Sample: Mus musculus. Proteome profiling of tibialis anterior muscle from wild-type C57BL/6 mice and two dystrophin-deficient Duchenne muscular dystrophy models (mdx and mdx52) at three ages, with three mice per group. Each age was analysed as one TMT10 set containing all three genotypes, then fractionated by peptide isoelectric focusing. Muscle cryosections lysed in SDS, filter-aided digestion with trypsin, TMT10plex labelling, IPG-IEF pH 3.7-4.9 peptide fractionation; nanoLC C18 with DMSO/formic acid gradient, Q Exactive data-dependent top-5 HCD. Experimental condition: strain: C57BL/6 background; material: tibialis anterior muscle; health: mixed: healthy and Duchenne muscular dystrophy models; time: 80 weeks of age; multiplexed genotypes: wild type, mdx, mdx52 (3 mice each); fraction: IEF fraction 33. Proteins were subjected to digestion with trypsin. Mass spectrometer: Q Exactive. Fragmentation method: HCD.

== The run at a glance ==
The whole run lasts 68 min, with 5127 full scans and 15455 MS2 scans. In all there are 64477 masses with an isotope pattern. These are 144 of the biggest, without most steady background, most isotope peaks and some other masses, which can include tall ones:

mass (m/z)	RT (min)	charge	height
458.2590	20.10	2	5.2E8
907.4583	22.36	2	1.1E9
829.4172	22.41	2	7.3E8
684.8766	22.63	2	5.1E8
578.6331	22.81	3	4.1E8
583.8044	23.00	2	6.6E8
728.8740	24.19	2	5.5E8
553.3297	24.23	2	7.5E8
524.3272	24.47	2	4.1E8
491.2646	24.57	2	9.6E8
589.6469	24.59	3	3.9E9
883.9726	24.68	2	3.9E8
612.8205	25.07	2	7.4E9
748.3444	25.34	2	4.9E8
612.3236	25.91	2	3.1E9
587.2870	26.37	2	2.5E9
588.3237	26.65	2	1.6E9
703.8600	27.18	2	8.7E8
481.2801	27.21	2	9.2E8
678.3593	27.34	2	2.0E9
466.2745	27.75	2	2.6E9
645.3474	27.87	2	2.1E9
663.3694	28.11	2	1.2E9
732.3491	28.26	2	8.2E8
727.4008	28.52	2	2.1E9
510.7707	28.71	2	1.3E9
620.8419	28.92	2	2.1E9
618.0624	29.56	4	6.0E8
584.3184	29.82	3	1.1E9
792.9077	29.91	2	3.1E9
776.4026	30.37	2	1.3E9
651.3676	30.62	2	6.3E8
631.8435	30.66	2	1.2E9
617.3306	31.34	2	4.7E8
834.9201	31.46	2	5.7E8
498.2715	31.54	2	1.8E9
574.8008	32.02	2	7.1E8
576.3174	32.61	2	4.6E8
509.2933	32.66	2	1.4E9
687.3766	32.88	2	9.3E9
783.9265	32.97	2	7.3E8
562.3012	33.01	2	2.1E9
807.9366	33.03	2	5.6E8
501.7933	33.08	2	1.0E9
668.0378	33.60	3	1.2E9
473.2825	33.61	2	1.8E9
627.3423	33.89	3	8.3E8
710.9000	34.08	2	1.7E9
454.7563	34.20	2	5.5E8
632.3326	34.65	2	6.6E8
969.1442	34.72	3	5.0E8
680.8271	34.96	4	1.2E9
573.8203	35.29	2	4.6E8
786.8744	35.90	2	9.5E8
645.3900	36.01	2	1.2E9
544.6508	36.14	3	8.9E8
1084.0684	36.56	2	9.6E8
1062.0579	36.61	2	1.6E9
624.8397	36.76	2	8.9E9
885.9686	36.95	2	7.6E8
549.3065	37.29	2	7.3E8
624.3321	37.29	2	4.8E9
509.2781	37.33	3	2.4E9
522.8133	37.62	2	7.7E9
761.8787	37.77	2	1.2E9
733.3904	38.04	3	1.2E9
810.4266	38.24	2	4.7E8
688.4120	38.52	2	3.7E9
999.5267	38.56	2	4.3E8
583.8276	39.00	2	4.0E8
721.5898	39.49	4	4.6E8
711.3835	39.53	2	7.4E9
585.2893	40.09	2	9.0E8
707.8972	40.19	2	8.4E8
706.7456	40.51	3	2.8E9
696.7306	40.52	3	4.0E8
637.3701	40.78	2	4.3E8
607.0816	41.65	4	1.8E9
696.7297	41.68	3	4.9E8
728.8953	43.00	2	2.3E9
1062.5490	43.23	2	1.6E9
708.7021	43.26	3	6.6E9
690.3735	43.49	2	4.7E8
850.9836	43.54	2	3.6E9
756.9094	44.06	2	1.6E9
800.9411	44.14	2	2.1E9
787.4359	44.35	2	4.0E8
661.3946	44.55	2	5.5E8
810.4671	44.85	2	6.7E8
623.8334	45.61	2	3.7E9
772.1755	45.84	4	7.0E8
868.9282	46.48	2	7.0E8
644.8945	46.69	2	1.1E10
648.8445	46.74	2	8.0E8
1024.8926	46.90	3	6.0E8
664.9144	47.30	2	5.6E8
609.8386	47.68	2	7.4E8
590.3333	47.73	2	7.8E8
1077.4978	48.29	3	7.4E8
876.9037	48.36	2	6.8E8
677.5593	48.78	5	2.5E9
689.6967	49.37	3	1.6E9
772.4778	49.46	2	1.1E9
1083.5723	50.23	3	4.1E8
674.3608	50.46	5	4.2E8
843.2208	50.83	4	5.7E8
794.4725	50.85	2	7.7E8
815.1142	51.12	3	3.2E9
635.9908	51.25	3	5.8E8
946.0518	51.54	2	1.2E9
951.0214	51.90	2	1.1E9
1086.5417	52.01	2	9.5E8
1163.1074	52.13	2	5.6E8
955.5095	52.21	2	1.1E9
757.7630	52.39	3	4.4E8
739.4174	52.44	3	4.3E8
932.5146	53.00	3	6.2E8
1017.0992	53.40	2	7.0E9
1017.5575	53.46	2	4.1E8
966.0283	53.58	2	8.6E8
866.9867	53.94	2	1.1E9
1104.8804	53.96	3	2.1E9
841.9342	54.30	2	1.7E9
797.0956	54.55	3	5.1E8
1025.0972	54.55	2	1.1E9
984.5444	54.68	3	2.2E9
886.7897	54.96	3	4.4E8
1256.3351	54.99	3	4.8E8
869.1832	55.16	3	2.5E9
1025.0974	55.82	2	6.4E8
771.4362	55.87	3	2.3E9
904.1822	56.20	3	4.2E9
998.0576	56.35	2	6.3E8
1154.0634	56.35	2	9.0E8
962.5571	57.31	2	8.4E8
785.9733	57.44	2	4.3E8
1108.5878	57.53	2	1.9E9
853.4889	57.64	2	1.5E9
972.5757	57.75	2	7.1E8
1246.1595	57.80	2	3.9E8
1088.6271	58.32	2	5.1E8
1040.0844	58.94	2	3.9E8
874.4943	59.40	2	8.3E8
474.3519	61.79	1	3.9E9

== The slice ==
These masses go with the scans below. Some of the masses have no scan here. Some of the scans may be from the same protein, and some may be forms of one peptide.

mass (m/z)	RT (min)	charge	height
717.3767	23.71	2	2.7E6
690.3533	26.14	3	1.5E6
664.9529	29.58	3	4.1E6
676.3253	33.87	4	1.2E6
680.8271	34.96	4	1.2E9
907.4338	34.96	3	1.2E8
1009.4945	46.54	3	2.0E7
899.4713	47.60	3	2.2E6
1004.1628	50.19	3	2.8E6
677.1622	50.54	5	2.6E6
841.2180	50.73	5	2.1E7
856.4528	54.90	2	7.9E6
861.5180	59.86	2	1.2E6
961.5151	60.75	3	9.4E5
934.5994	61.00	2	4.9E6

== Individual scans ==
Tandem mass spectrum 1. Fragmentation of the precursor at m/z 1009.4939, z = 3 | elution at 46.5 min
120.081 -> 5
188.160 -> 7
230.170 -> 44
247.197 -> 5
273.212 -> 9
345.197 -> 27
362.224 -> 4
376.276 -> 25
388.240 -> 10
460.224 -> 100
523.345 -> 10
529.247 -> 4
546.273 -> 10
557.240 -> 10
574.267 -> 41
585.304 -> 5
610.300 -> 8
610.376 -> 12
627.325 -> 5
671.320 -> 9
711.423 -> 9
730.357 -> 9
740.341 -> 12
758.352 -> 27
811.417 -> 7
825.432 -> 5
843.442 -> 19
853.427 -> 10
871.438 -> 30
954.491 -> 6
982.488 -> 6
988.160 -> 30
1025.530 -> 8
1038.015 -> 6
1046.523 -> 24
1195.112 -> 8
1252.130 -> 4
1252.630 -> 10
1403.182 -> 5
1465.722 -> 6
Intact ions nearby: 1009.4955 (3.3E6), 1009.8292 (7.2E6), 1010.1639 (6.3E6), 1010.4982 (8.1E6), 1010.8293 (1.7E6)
What each peak is:
376.276: y1
523.345: y2
610.376: y3
711.423: y4
345.197: b1
460.224: b2
574.267: b3
671.320: b4
758.352: b5
871.438: b6
954.491: y6-CH4SO
1025.530: y7-CH4SO
557.240: b3-NH3
740.341: b5-H2O
853.427: b6-H2O
546.273: a3
730.357: a5
843.442: a6
988.160: prec-CH4SO^3
120.081: imm F
230.170: cleaved tag
Top candidate: (+229.16)-DDNPSLPPFE(+14.02)RPEAEAM(+15.99)C(+57.02)TSFK(+229.16) - very weak; else (+229.16)-DDNPSLPPFERPEAE(+14.02)AM(+15.99)C(+57.02)TSFK(+229.16) - very weak; else (+229.16)-DDNPSLPPFERPE(+14.02)AEAM(+15.99)C(+57.02)TSFK(+229.16) - very weak
Positional isomers that this scan does not fully resolve.
Source protein: Albumin (Alb, P07724), if the peptide is right

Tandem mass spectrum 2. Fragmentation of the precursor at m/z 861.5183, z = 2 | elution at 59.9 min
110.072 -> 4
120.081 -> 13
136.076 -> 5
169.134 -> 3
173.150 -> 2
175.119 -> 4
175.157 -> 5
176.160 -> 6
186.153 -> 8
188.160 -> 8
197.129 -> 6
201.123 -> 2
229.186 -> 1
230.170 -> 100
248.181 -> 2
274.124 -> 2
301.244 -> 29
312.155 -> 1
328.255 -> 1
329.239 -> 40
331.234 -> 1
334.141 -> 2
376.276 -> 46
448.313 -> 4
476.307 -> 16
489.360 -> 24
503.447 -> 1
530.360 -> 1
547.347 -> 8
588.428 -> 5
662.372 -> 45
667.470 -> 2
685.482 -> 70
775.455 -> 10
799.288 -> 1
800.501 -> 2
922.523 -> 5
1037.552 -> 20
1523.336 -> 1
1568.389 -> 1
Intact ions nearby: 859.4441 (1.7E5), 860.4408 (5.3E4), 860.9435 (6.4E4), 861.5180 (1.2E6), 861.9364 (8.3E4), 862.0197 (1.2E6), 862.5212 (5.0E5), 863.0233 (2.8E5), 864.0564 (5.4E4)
What each peak is:
376.276: y1
489.360: y2
588.428: y3
685.482: y4
800.501: y5
329.239: b1
476.307: b2
547.347: b3
662.372: b4
775.455: b5
922.523: b6
1037.552: b7
667.470: y4-H2O
301.244: a1
448.313: a2
169.134: int PV-CO
197.129: int PV
312.155: int DPV
334.141: int FAD
120.081: imm F
230.170: cleaved tag
Top candidate: (+229.16)-VFADLFDPVIK(+229.16) - very strong
Source protein: Creatine kinase S-type, mitochondrial (Ckmt2, Q6P8J7)

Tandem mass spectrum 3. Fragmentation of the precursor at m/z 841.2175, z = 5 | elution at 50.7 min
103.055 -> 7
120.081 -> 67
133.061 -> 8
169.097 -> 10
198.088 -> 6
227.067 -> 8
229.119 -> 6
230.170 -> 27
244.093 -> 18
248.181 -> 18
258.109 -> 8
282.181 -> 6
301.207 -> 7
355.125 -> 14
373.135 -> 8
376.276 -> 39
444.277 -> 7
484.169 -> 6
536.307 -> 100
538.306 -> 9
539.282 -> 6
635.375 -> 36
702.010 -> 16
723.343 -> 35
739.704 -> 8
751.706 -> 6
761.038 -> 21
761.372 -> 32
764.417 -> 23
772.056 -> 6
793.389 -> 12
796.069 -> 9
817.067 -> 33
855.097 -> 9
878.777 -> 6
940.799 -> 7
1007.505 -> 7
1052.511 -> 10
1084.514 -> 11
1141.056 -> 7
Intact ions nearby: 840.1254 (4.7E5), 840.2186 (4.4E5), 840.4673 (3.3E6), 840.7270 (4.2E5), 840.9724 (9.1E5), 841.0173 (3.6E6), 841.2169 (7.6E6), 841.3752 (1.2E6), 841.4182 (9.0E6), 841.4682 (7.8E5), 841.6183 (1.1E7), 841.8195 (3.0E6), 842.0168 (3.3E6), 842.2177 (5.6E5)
What each peak is:
376.276: y1
536.307: y2
635.375: y3
764.417: y4
1007.505: y6
169.097: int PA
229.119: int EV
244.093: int DQ
258.109: int QE
282.181: int LPA
355.125: int EDQ-H2O
373.135: int EDQ
539.282: int PAIAAD
120.081: imm F
230.170: cleaved tag
Top candidate: (+229.16)-K(+100.02)AHC(+57.02)LSEVEHDTM(+15.99)PADLPAIAADFVEDQEVC(+57.02)K(+229.16) with an M+2 precursor - very weak
Source protein: Albumin (Alb, P07724), if the peptide is right

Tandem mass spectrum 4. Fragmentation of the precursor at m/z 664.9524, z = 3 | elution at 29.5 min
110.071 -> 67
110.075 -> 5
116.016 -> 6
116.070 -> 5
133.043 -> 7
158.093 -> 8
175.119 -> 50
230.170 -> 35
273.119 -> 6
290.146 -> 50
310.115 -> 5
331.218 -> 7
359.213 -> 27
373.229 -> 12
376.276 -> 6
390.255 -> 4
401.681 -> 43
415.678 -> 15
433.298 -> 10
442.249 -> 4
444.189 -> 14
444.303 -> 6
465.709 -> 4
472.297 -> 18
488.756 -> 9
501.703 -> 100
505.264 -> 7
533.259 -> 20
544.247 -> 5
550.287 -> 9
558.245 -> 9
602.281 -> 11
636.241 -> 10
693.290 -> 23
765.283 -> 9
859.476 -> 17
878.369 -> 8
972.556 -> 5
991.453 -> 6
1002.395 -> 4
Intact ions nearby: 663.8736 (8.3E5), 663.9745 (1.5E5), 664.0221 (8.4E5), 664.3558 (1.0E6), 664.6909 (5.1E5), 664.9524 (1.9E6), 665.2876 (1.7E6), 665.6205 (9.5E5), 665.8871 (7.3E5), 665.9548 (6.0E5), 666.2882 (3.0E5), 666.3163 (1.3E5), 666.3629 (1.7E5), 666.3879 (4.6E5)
What each peak is:
175.119: y1
290.146: y2
636.241: y5
765.283: y6
878.369: y7
991.453: y8
373.229: b1
533.259: b2
693.290: b3
415.678: b4^2
444.189: b5^2
1002.395: b6
501.703: b6^2
558.245: b7^2
158.093: y1-NH3
273.119: y2-NH3
310.115: y5-NH3^2
505.264: a2
110.071: imm H
133.043: imm C(cam)
230.170: cleaved tag
Top candidate: (+229.16)-E(+14.02)C(+57.02)C(+57.02)HGDLLEC(+57.02)ADDR - strong
Source protein: Albumin (Alb, P07724)

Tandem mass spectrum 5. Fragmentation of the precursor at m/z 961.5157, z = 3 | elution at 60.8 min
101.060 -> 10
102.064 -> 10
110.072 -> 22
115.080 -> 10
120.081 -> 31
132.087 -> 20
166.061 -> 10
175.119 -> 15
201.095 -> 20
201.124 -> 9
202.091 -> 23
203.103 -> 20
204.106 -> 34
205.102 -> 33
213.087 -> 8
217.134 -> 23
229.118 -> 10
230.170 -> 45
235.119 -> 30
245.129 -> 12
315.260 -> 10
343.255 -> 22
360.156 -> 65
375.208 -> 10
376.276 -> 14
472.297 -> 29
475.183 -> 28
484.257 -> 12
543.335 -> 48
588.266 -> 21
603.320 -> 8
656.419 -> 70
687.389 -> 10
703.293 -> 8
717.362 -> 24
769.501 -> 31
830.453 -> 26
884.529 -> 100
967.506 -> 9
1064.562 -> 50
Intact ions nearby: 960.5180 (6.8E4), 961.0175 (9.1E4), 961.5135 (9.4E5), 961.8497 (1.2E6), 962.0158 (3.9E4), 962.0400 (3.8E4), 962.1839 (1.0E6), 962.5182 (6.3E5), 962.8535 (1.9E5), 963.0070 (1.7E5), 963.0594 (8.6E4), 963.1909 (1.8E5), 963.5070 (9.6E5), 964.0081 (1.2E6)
What each peak is:
175.119: y1
603.320: y5
717.362: y6
830.453: y7
967.506: y8
484.257: y8^2
1064.562: y9
343.255: b1
472.297: b2
543.335: b3
656.419: b4
769.501: b5
884.529: b6
315.260: a1
201.124: int ID-CO
213.087: int DP
217.134: int PF-CO
229.118: int ID
235.119: int PH
245.129: int PF
360.156: int DPF
475.183: int DPFD
588.266: int PFDLD
110.072: imm H
120.081: imm F
230.170: cleaved tag
Top candidate: (+229.16)-LEALIDPFDLDVFTPHLNSNLNR - very strong
Source protein: Conserved oligomeric Golgi complex subunit 1 (Cog1, Q9Z160)

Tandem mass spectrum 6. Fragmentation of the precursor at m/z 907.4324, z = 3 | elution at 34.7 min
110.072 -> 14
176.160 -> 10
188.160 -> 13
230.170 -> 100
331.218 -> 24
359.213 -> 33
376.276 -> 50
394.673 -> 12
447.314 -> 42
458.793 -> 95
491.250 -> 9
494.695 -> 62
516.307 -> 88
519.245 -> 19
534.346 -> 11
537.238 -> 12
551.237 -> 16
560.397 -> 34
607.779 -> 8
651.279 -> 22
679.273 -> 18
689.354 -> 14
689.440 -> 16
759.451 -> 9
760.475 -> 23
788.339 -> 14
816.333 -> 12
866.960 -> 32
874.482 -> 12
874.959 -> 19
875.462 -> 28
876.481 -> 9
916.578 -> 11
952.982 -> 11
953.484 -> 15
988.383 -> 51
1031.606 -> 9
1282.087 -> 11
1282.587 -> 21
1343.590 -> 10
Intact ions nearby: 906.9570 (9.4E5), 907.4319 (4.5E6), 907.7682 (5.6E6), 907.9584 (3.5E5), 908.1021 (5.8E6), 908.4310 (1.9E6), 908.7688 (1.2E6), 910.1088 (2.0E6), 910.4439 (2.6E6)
What each peak is:
376.276: y1
447.314: y2
560.397: y3
689.440: y4
760.475: y5
916.578: y6
458.793: y6^2
1031.606: y7
516.307: y7^2
689.354: y10^2
866.960: y13^2
952.982: y15^2
359.213: b1
519.245: b2
679.273: b3
816.333: b4
988.383: b6
494.695: b6^2
551.237: b7^2
607.779: b8^2
1343.590: b9
331.218: a1
491.250: a2
651.279: a3
788.339: a4
110.072: imm H
230.170: cleaved tag
953.484: y15^2 13C
Top candidate: (+229.16)-EC(+57.02)C(+57.02)HGDLLEC(+57.02)ADDRAELAK(+229.16) - very strong
Source protein: Albumin (Alb, P07724)

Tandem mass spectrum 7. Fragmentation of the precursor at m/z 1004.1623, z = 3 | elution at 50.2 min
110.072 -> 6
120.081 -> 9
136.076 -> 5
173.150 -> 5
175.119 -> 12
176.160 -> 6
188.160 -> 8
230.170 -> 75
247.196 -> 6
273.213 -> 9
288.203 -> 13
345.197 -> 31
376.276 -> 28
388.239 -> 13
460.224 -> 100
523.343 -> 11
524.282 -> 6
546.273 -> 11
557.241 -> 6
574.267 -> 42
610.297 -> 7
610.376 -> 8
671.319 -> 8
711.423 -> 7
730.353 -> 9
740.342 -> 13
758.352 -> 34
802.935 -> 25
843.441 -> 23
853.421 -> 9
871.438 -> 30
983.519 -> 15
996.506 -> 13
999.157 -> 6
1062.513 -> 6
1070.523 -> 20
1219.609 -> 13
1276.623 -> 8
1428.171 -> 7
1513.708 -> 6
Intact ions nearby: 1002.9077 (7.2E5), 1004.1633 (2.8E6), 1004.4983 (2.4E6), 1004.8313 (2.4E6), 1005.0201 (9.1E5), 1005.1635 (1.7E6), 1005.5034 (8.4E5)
What each peak is:
376.276: y1
523.343: y2
610.376: y3
711.423: y4
345.197: b1
460.224: b2
574.267: b3
671.319: b4
758.352: b5
871.438: b6
1070.523: b17^2
557.241: b3-NH3
740.342: b5-H2O
853.421: b6-H2O
546.273: a3
730.353: a5
843.441: a6
120.081: imm F
230.170: cleaved tag
Top candidate: (+229.16)-DDNPSLPPFERPE(+14.02)AEAMC(+57.02)TSFK(+229.16) - very weak; else (+229.16)-DDNPSLPPFERPEAE(+14.02)AMC(+57.02)TSFK(+229.16) - very weak; else (+229.16)-DDNPSLPPFE(+14.02)RPEAEAMC(+57.02)TSFK(+229.16) - very weak
Positional isomers that this scan does not fully resolve.
Source protein: Albumin (Alb, P07724)

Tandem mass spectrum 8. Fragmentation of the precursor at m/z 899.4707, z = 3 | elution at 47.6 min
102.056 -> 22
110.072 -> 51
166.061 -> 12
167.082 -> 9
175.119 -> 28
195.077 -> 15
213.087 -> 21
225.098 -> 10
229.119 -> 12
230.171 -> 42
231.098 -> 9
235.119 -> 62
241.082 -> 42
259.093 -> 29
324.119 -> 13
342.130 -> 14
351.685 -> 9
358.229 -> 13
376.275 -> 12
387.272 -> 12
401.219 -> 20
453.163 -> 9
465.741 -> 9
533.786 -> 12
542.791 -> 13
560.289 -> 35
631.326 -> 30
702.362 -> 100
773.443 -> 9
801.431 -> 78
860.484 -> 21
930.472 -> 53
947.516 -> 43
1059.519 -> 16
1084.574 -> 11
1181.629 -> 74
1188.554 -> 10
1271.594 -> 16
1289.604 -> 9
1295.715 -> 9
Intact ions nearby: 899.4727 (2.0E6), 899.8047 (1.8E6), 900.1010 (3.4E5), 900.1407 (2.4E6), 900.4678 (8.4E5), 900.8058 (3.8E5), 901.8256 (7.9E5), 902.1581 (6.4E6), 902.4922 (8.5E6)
What each peak is:
175.119: y1
387.272: y3
860.484: y8
947.516: y9
1084.574: y10
542.791: y10^2
1181.629: y11
358.229: b1
560.289: b3
631.326: b4
702.362: b5
801.431: b6
930.472: b7
1059.519: b8
1188.554: b9
1289.604: b10
533.786: y10-H2O^2
1271.594: b10-H2O
213.087: int ET-H2O
225.098: int HS
229.119: int VE
231.098: int ET
235.119: int PH
241.082: int EE-H2O
259.093: int EE
102.056: imm E
110.072: imm H
230.171: cleaved tag
Top candidate: (+229.16)-QSDAAVEEETILPHSSSVAEVLR - very strong
Source protein: Thyroid hormone receptor interactor 11 (Trip11, B2RY51)

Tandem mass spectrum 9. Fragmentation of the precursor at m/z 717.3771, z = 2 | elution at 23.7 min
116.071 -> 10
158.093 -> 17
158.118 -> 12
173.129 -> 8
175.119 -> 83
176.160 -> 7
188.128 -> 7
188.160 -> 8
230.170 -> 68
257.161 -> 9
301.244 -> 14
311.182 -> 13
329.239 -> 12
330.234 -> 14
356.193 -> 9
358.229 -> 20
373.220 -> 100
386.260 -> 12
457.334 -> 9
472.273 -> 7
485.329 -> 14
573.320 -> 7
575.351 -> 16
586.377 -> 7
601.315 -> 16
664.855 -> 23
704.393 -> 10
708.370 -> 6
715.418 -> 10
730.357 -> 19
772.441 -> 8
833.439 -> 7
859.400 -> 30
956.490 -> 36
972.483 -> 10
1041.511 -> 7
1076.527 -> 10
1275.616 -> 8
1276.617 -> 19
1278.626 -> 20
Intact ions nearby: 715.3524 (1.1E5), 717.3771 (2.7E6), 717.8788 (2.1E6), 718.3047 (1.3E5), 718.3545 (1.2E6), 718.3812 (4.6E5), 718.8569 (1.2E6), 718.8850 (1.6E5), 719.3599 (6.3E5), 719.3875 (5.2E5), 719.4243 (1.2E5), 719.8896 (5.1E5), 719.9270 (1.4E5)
What each peak is:
175.119: y1
575.351: y5
704.393: y6
833.439: y7
1076.527: y9
358.229: b1
472.273: b2
601.315: b3
730.357: b4
859.400: b5
972.483: b6
158.093: y1-NH3
257.161: y2-NH3
1041.511: b7-H2O
330.234: a1
573.320: a3
708.370: prec-H2O^2
230.170: cleaved tag
Top candidate: (+229.16)-QNEEELSTVR - very strong
Source protein: Thyroid hormone receptor interactor 11 (Trip11, B2RY51)

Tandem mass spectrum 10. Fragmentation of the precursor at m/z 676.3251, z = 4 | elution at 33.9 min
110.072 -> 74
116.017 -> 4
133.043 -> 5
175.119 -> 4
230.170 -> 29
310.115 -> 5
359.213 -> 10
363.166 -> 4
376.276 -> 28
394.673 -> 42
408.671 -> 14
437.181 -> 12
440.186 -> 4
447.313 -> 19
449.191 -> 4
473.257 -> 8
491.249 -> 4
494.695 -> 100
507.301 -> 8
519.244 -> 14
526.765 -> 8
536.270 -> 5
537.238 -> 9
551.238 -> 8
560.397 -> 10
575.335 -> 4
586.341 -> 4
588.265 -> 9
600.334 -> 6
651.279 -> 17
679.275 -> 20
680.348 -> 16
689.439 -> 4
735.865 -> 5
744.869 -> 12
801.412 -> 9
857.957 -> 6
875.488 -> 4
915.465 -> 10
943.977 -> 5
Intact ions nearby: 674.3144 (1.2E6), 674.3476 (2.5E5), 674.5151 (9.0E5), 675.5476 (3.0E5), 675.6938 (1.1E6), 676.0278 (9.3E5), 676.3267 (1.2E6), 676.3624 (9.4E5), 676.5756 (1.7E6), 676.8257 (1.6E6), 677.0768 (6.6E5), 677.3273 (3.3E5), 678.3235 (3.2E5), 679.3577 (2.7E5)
Relative to scan 6, the neutral mass is about 18.00 Da lighter. Recurring here: that scan's b2, b3, b6^2, b7^2, y1, y2, y3 and y4. Shifted by that mass, divided by the ion's charge: scan 6's y7^2 to 507.301, y10^2 to 680.348, y13^2 to 857.957, y15^2 to 943.977.
What each peak is:
376.276: y1
447.313: y2
560.397: y3
689.439: y4
507.301: y7^2
600.334: y9^2
680.348: y10^2
744.869: y11^2
801.412: y12^2
857.957: y13^2
915.465: y14^2
943.977: y15^2
359.213: b1
519.244: b2
679.275: b3
408.671: b4^2
437.181: b5^2
494.695: b6^2
551.238: b7^2
735.865: y11-H2O^2
491.249: a2
651.279: a3
310.115: int HGD
440.186: int ADD(-18.01)R
110.072: imm H
133.043: imm C(cam)
230.170: cleaved tag
Top candidate: (+229.16)-EC(+57.02)C(+57.02)HGDLLEC(+57.02)ADD(-18.01)RAELAK(+229.16) - moderate; else (+229.16)-EC(+57.02)C(+57.02)HGDLLEC(+57.02)AD(-18.01)DRAELAK(+229.16) - very weak
Positional isomers that this scan does not fully resolve.
Source protein: Albumin (Alb, P07724)

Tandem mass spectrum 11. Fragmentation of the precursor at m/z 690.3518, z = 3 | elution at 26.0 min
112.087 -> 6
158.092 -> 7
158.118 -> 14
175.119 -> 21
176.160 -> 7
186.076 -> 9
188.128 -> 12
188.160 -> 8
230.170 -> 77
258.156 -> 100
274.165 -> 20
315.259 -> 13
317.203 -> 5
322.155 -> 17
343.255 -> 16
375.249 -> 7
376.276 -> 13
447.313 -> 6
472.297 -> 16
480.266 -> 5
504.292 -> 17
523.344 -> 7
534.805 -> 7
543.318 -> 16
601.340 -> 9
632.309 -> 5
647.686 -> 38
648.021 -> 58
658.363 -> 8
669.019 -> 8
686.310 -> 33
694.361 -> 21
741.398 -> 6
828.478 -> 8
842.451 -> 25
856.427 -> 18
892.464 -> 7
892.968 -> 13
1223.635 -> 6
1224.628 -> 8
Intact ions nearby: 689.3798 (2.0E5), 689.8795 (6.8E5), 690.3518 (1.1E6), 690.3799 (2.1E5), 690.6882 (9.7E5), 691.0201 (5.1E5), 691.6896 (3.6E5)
What each peak is:
175.119: y1
322.155: y2
343.255: b1
472.297: b2
601.340: b3
658.363: b4
158.092: y1-NH3
258.156: y2-CH4SO
741.398: b5-CH4SO
856.427: b6-CH4SO
315.259: a1
669.019: prec-CH4SO^3
112.087: imm R-NH3
230.170: cleaved tag
Top candidate: (+229.16)-IEEGM(+15.99)DQINK(+229.16)DM(+15.99)R - very strong
Source protein: Synaptosomal-associated protein 23 (Snap23, O09044)

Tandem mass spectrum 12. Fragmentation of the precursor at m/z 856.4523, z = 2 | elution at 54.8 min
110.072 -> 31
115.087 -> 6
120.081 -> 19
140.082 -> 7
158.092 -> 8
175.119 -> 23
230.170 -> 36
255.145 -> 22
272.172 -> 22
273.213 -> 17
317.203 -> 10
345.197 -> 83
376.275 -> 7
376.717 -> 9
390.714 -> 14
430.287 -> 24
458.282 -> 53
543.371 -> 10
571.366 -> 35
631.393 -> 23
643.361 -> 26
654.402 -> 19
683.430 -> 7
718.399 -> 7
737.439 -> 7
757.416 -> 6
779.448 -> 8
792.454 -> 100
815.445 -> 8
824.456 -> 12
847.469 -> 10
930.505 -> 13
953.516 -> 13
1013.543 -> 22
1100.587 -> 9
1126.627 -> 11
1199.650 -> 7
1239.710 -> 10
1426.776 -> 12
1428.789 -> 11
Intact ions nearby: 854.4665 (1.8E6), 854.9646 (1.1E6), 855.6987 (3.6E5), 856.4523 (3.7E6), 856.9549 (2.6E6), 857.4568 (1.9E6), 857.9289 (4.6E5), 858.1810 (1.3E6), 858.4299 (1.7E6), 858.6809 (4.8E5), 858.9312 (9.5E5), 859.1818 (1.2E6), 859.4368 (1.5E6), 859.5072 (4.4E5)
What each peak is:
175.119: y1
272.172: y2
631.393: y5
847.469: y7
345.197: b1
458.282: b2
571.366: b3
718.399: b4
158.092: y1-NH3
255.145: y2-NH3
930.505: y8-CH4SO
654.402: b4-CH4SO
317.203: a1
430.287: a2
543.371: a3
824.456: prec-CH4SO^2
120.081: imm F
230.170: cleaved tag
Top candidate: (+229.16)-DLLM(+15.99)M(+15.99)SEFVLPR - very strong
Source protein: E3 ubiquitin-protein ligase UBR3 (Ubr3, Q5U430)

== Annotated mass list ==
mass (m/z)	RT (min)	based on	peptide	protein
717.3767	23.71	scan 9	(+229.16)-QNEEELSTVR	Trip11
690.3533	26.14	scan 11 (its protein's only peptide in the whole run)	(+229.16)-IEEGM(+15.99)DQINK(+229.16)DM(+15.99)R	Snap23 (rests on one peptide)
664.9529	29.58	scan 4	(+229.16)-E(+14.02)C(+57.02)C(+57.02)HGDLLEC(+57.02)ADDR	Alb
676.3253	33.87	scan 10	(+229.16)-EC(+57.02)C(+57.02)HGDLLEC(+57.02)ADD(-18.01)RAELAK(+229.16) (site uncertain)	Alb
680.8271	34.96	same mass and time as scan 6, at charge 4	(+229.16)-EC(+57.02)C(+57.02)HGDLLEC(+57.02)ADDRAELAK(+229.16)	Alb
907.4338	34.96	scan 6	(+229.16)-EC(+57.02)C(+57.02)HGDLLEC(+57.02)ADDRAELAK(+229.16)	Alb
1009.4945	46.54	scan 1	(+229.16)-DDNPSLPPFE(+14.02)RPEAEAM(+15.99)C(+57.02)TSFK(+229.16) (only a guess)	Alb, if the peptide is right
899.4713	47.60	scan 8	(+229.16)-QSDAAVEEETILPHSSSVAEVLR	Trip11
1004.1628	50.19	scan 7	(+229.16)-DDNPSLPPFERPE(+14.02)AEAMC(+57.02)TSFK(+229.16) (site uncertain)	Alb
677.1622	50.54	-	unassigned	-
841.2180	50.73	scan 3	(+229.16)-K(+100.02)AHC(+57.02)LSEVEHDTM(+15.99)PADLPAIAADFVEDQEVC(+57.02)K(+229.16) with an M+2 precursor (only a guess)	Alb, if the peptide is right
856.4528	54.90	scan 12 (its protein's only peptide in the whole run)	(+229.16)-DLLM(+15.99)M(+15.99)SEFVLPR	Ubr3 (rests on one peptide)
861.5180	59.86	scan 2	(+229.16)-VFADLFDPVIK(+229.16)	Ckmt2
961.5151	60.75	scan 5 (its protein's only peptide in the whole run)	(+229.16)-LEALIDPFDLDVFTPHLNSNLNR	Cog1 (rests on one peptide)
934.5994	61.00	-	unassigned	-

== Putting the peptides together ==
- Scans 4, 6, 7 and 10: 3 peptides of Albumin (Alb, P07724). These scans cover residues 131-152 and 268-286 of its 608 residues. Scans 1 and 3 may belong here too.
- Scans 8 and 9: 2 peptides of Thyroid hormone receptor interactor 11 (Trip11, B2RY51). These scans cover residues 367-389 and 615-624 of its 1976 residues.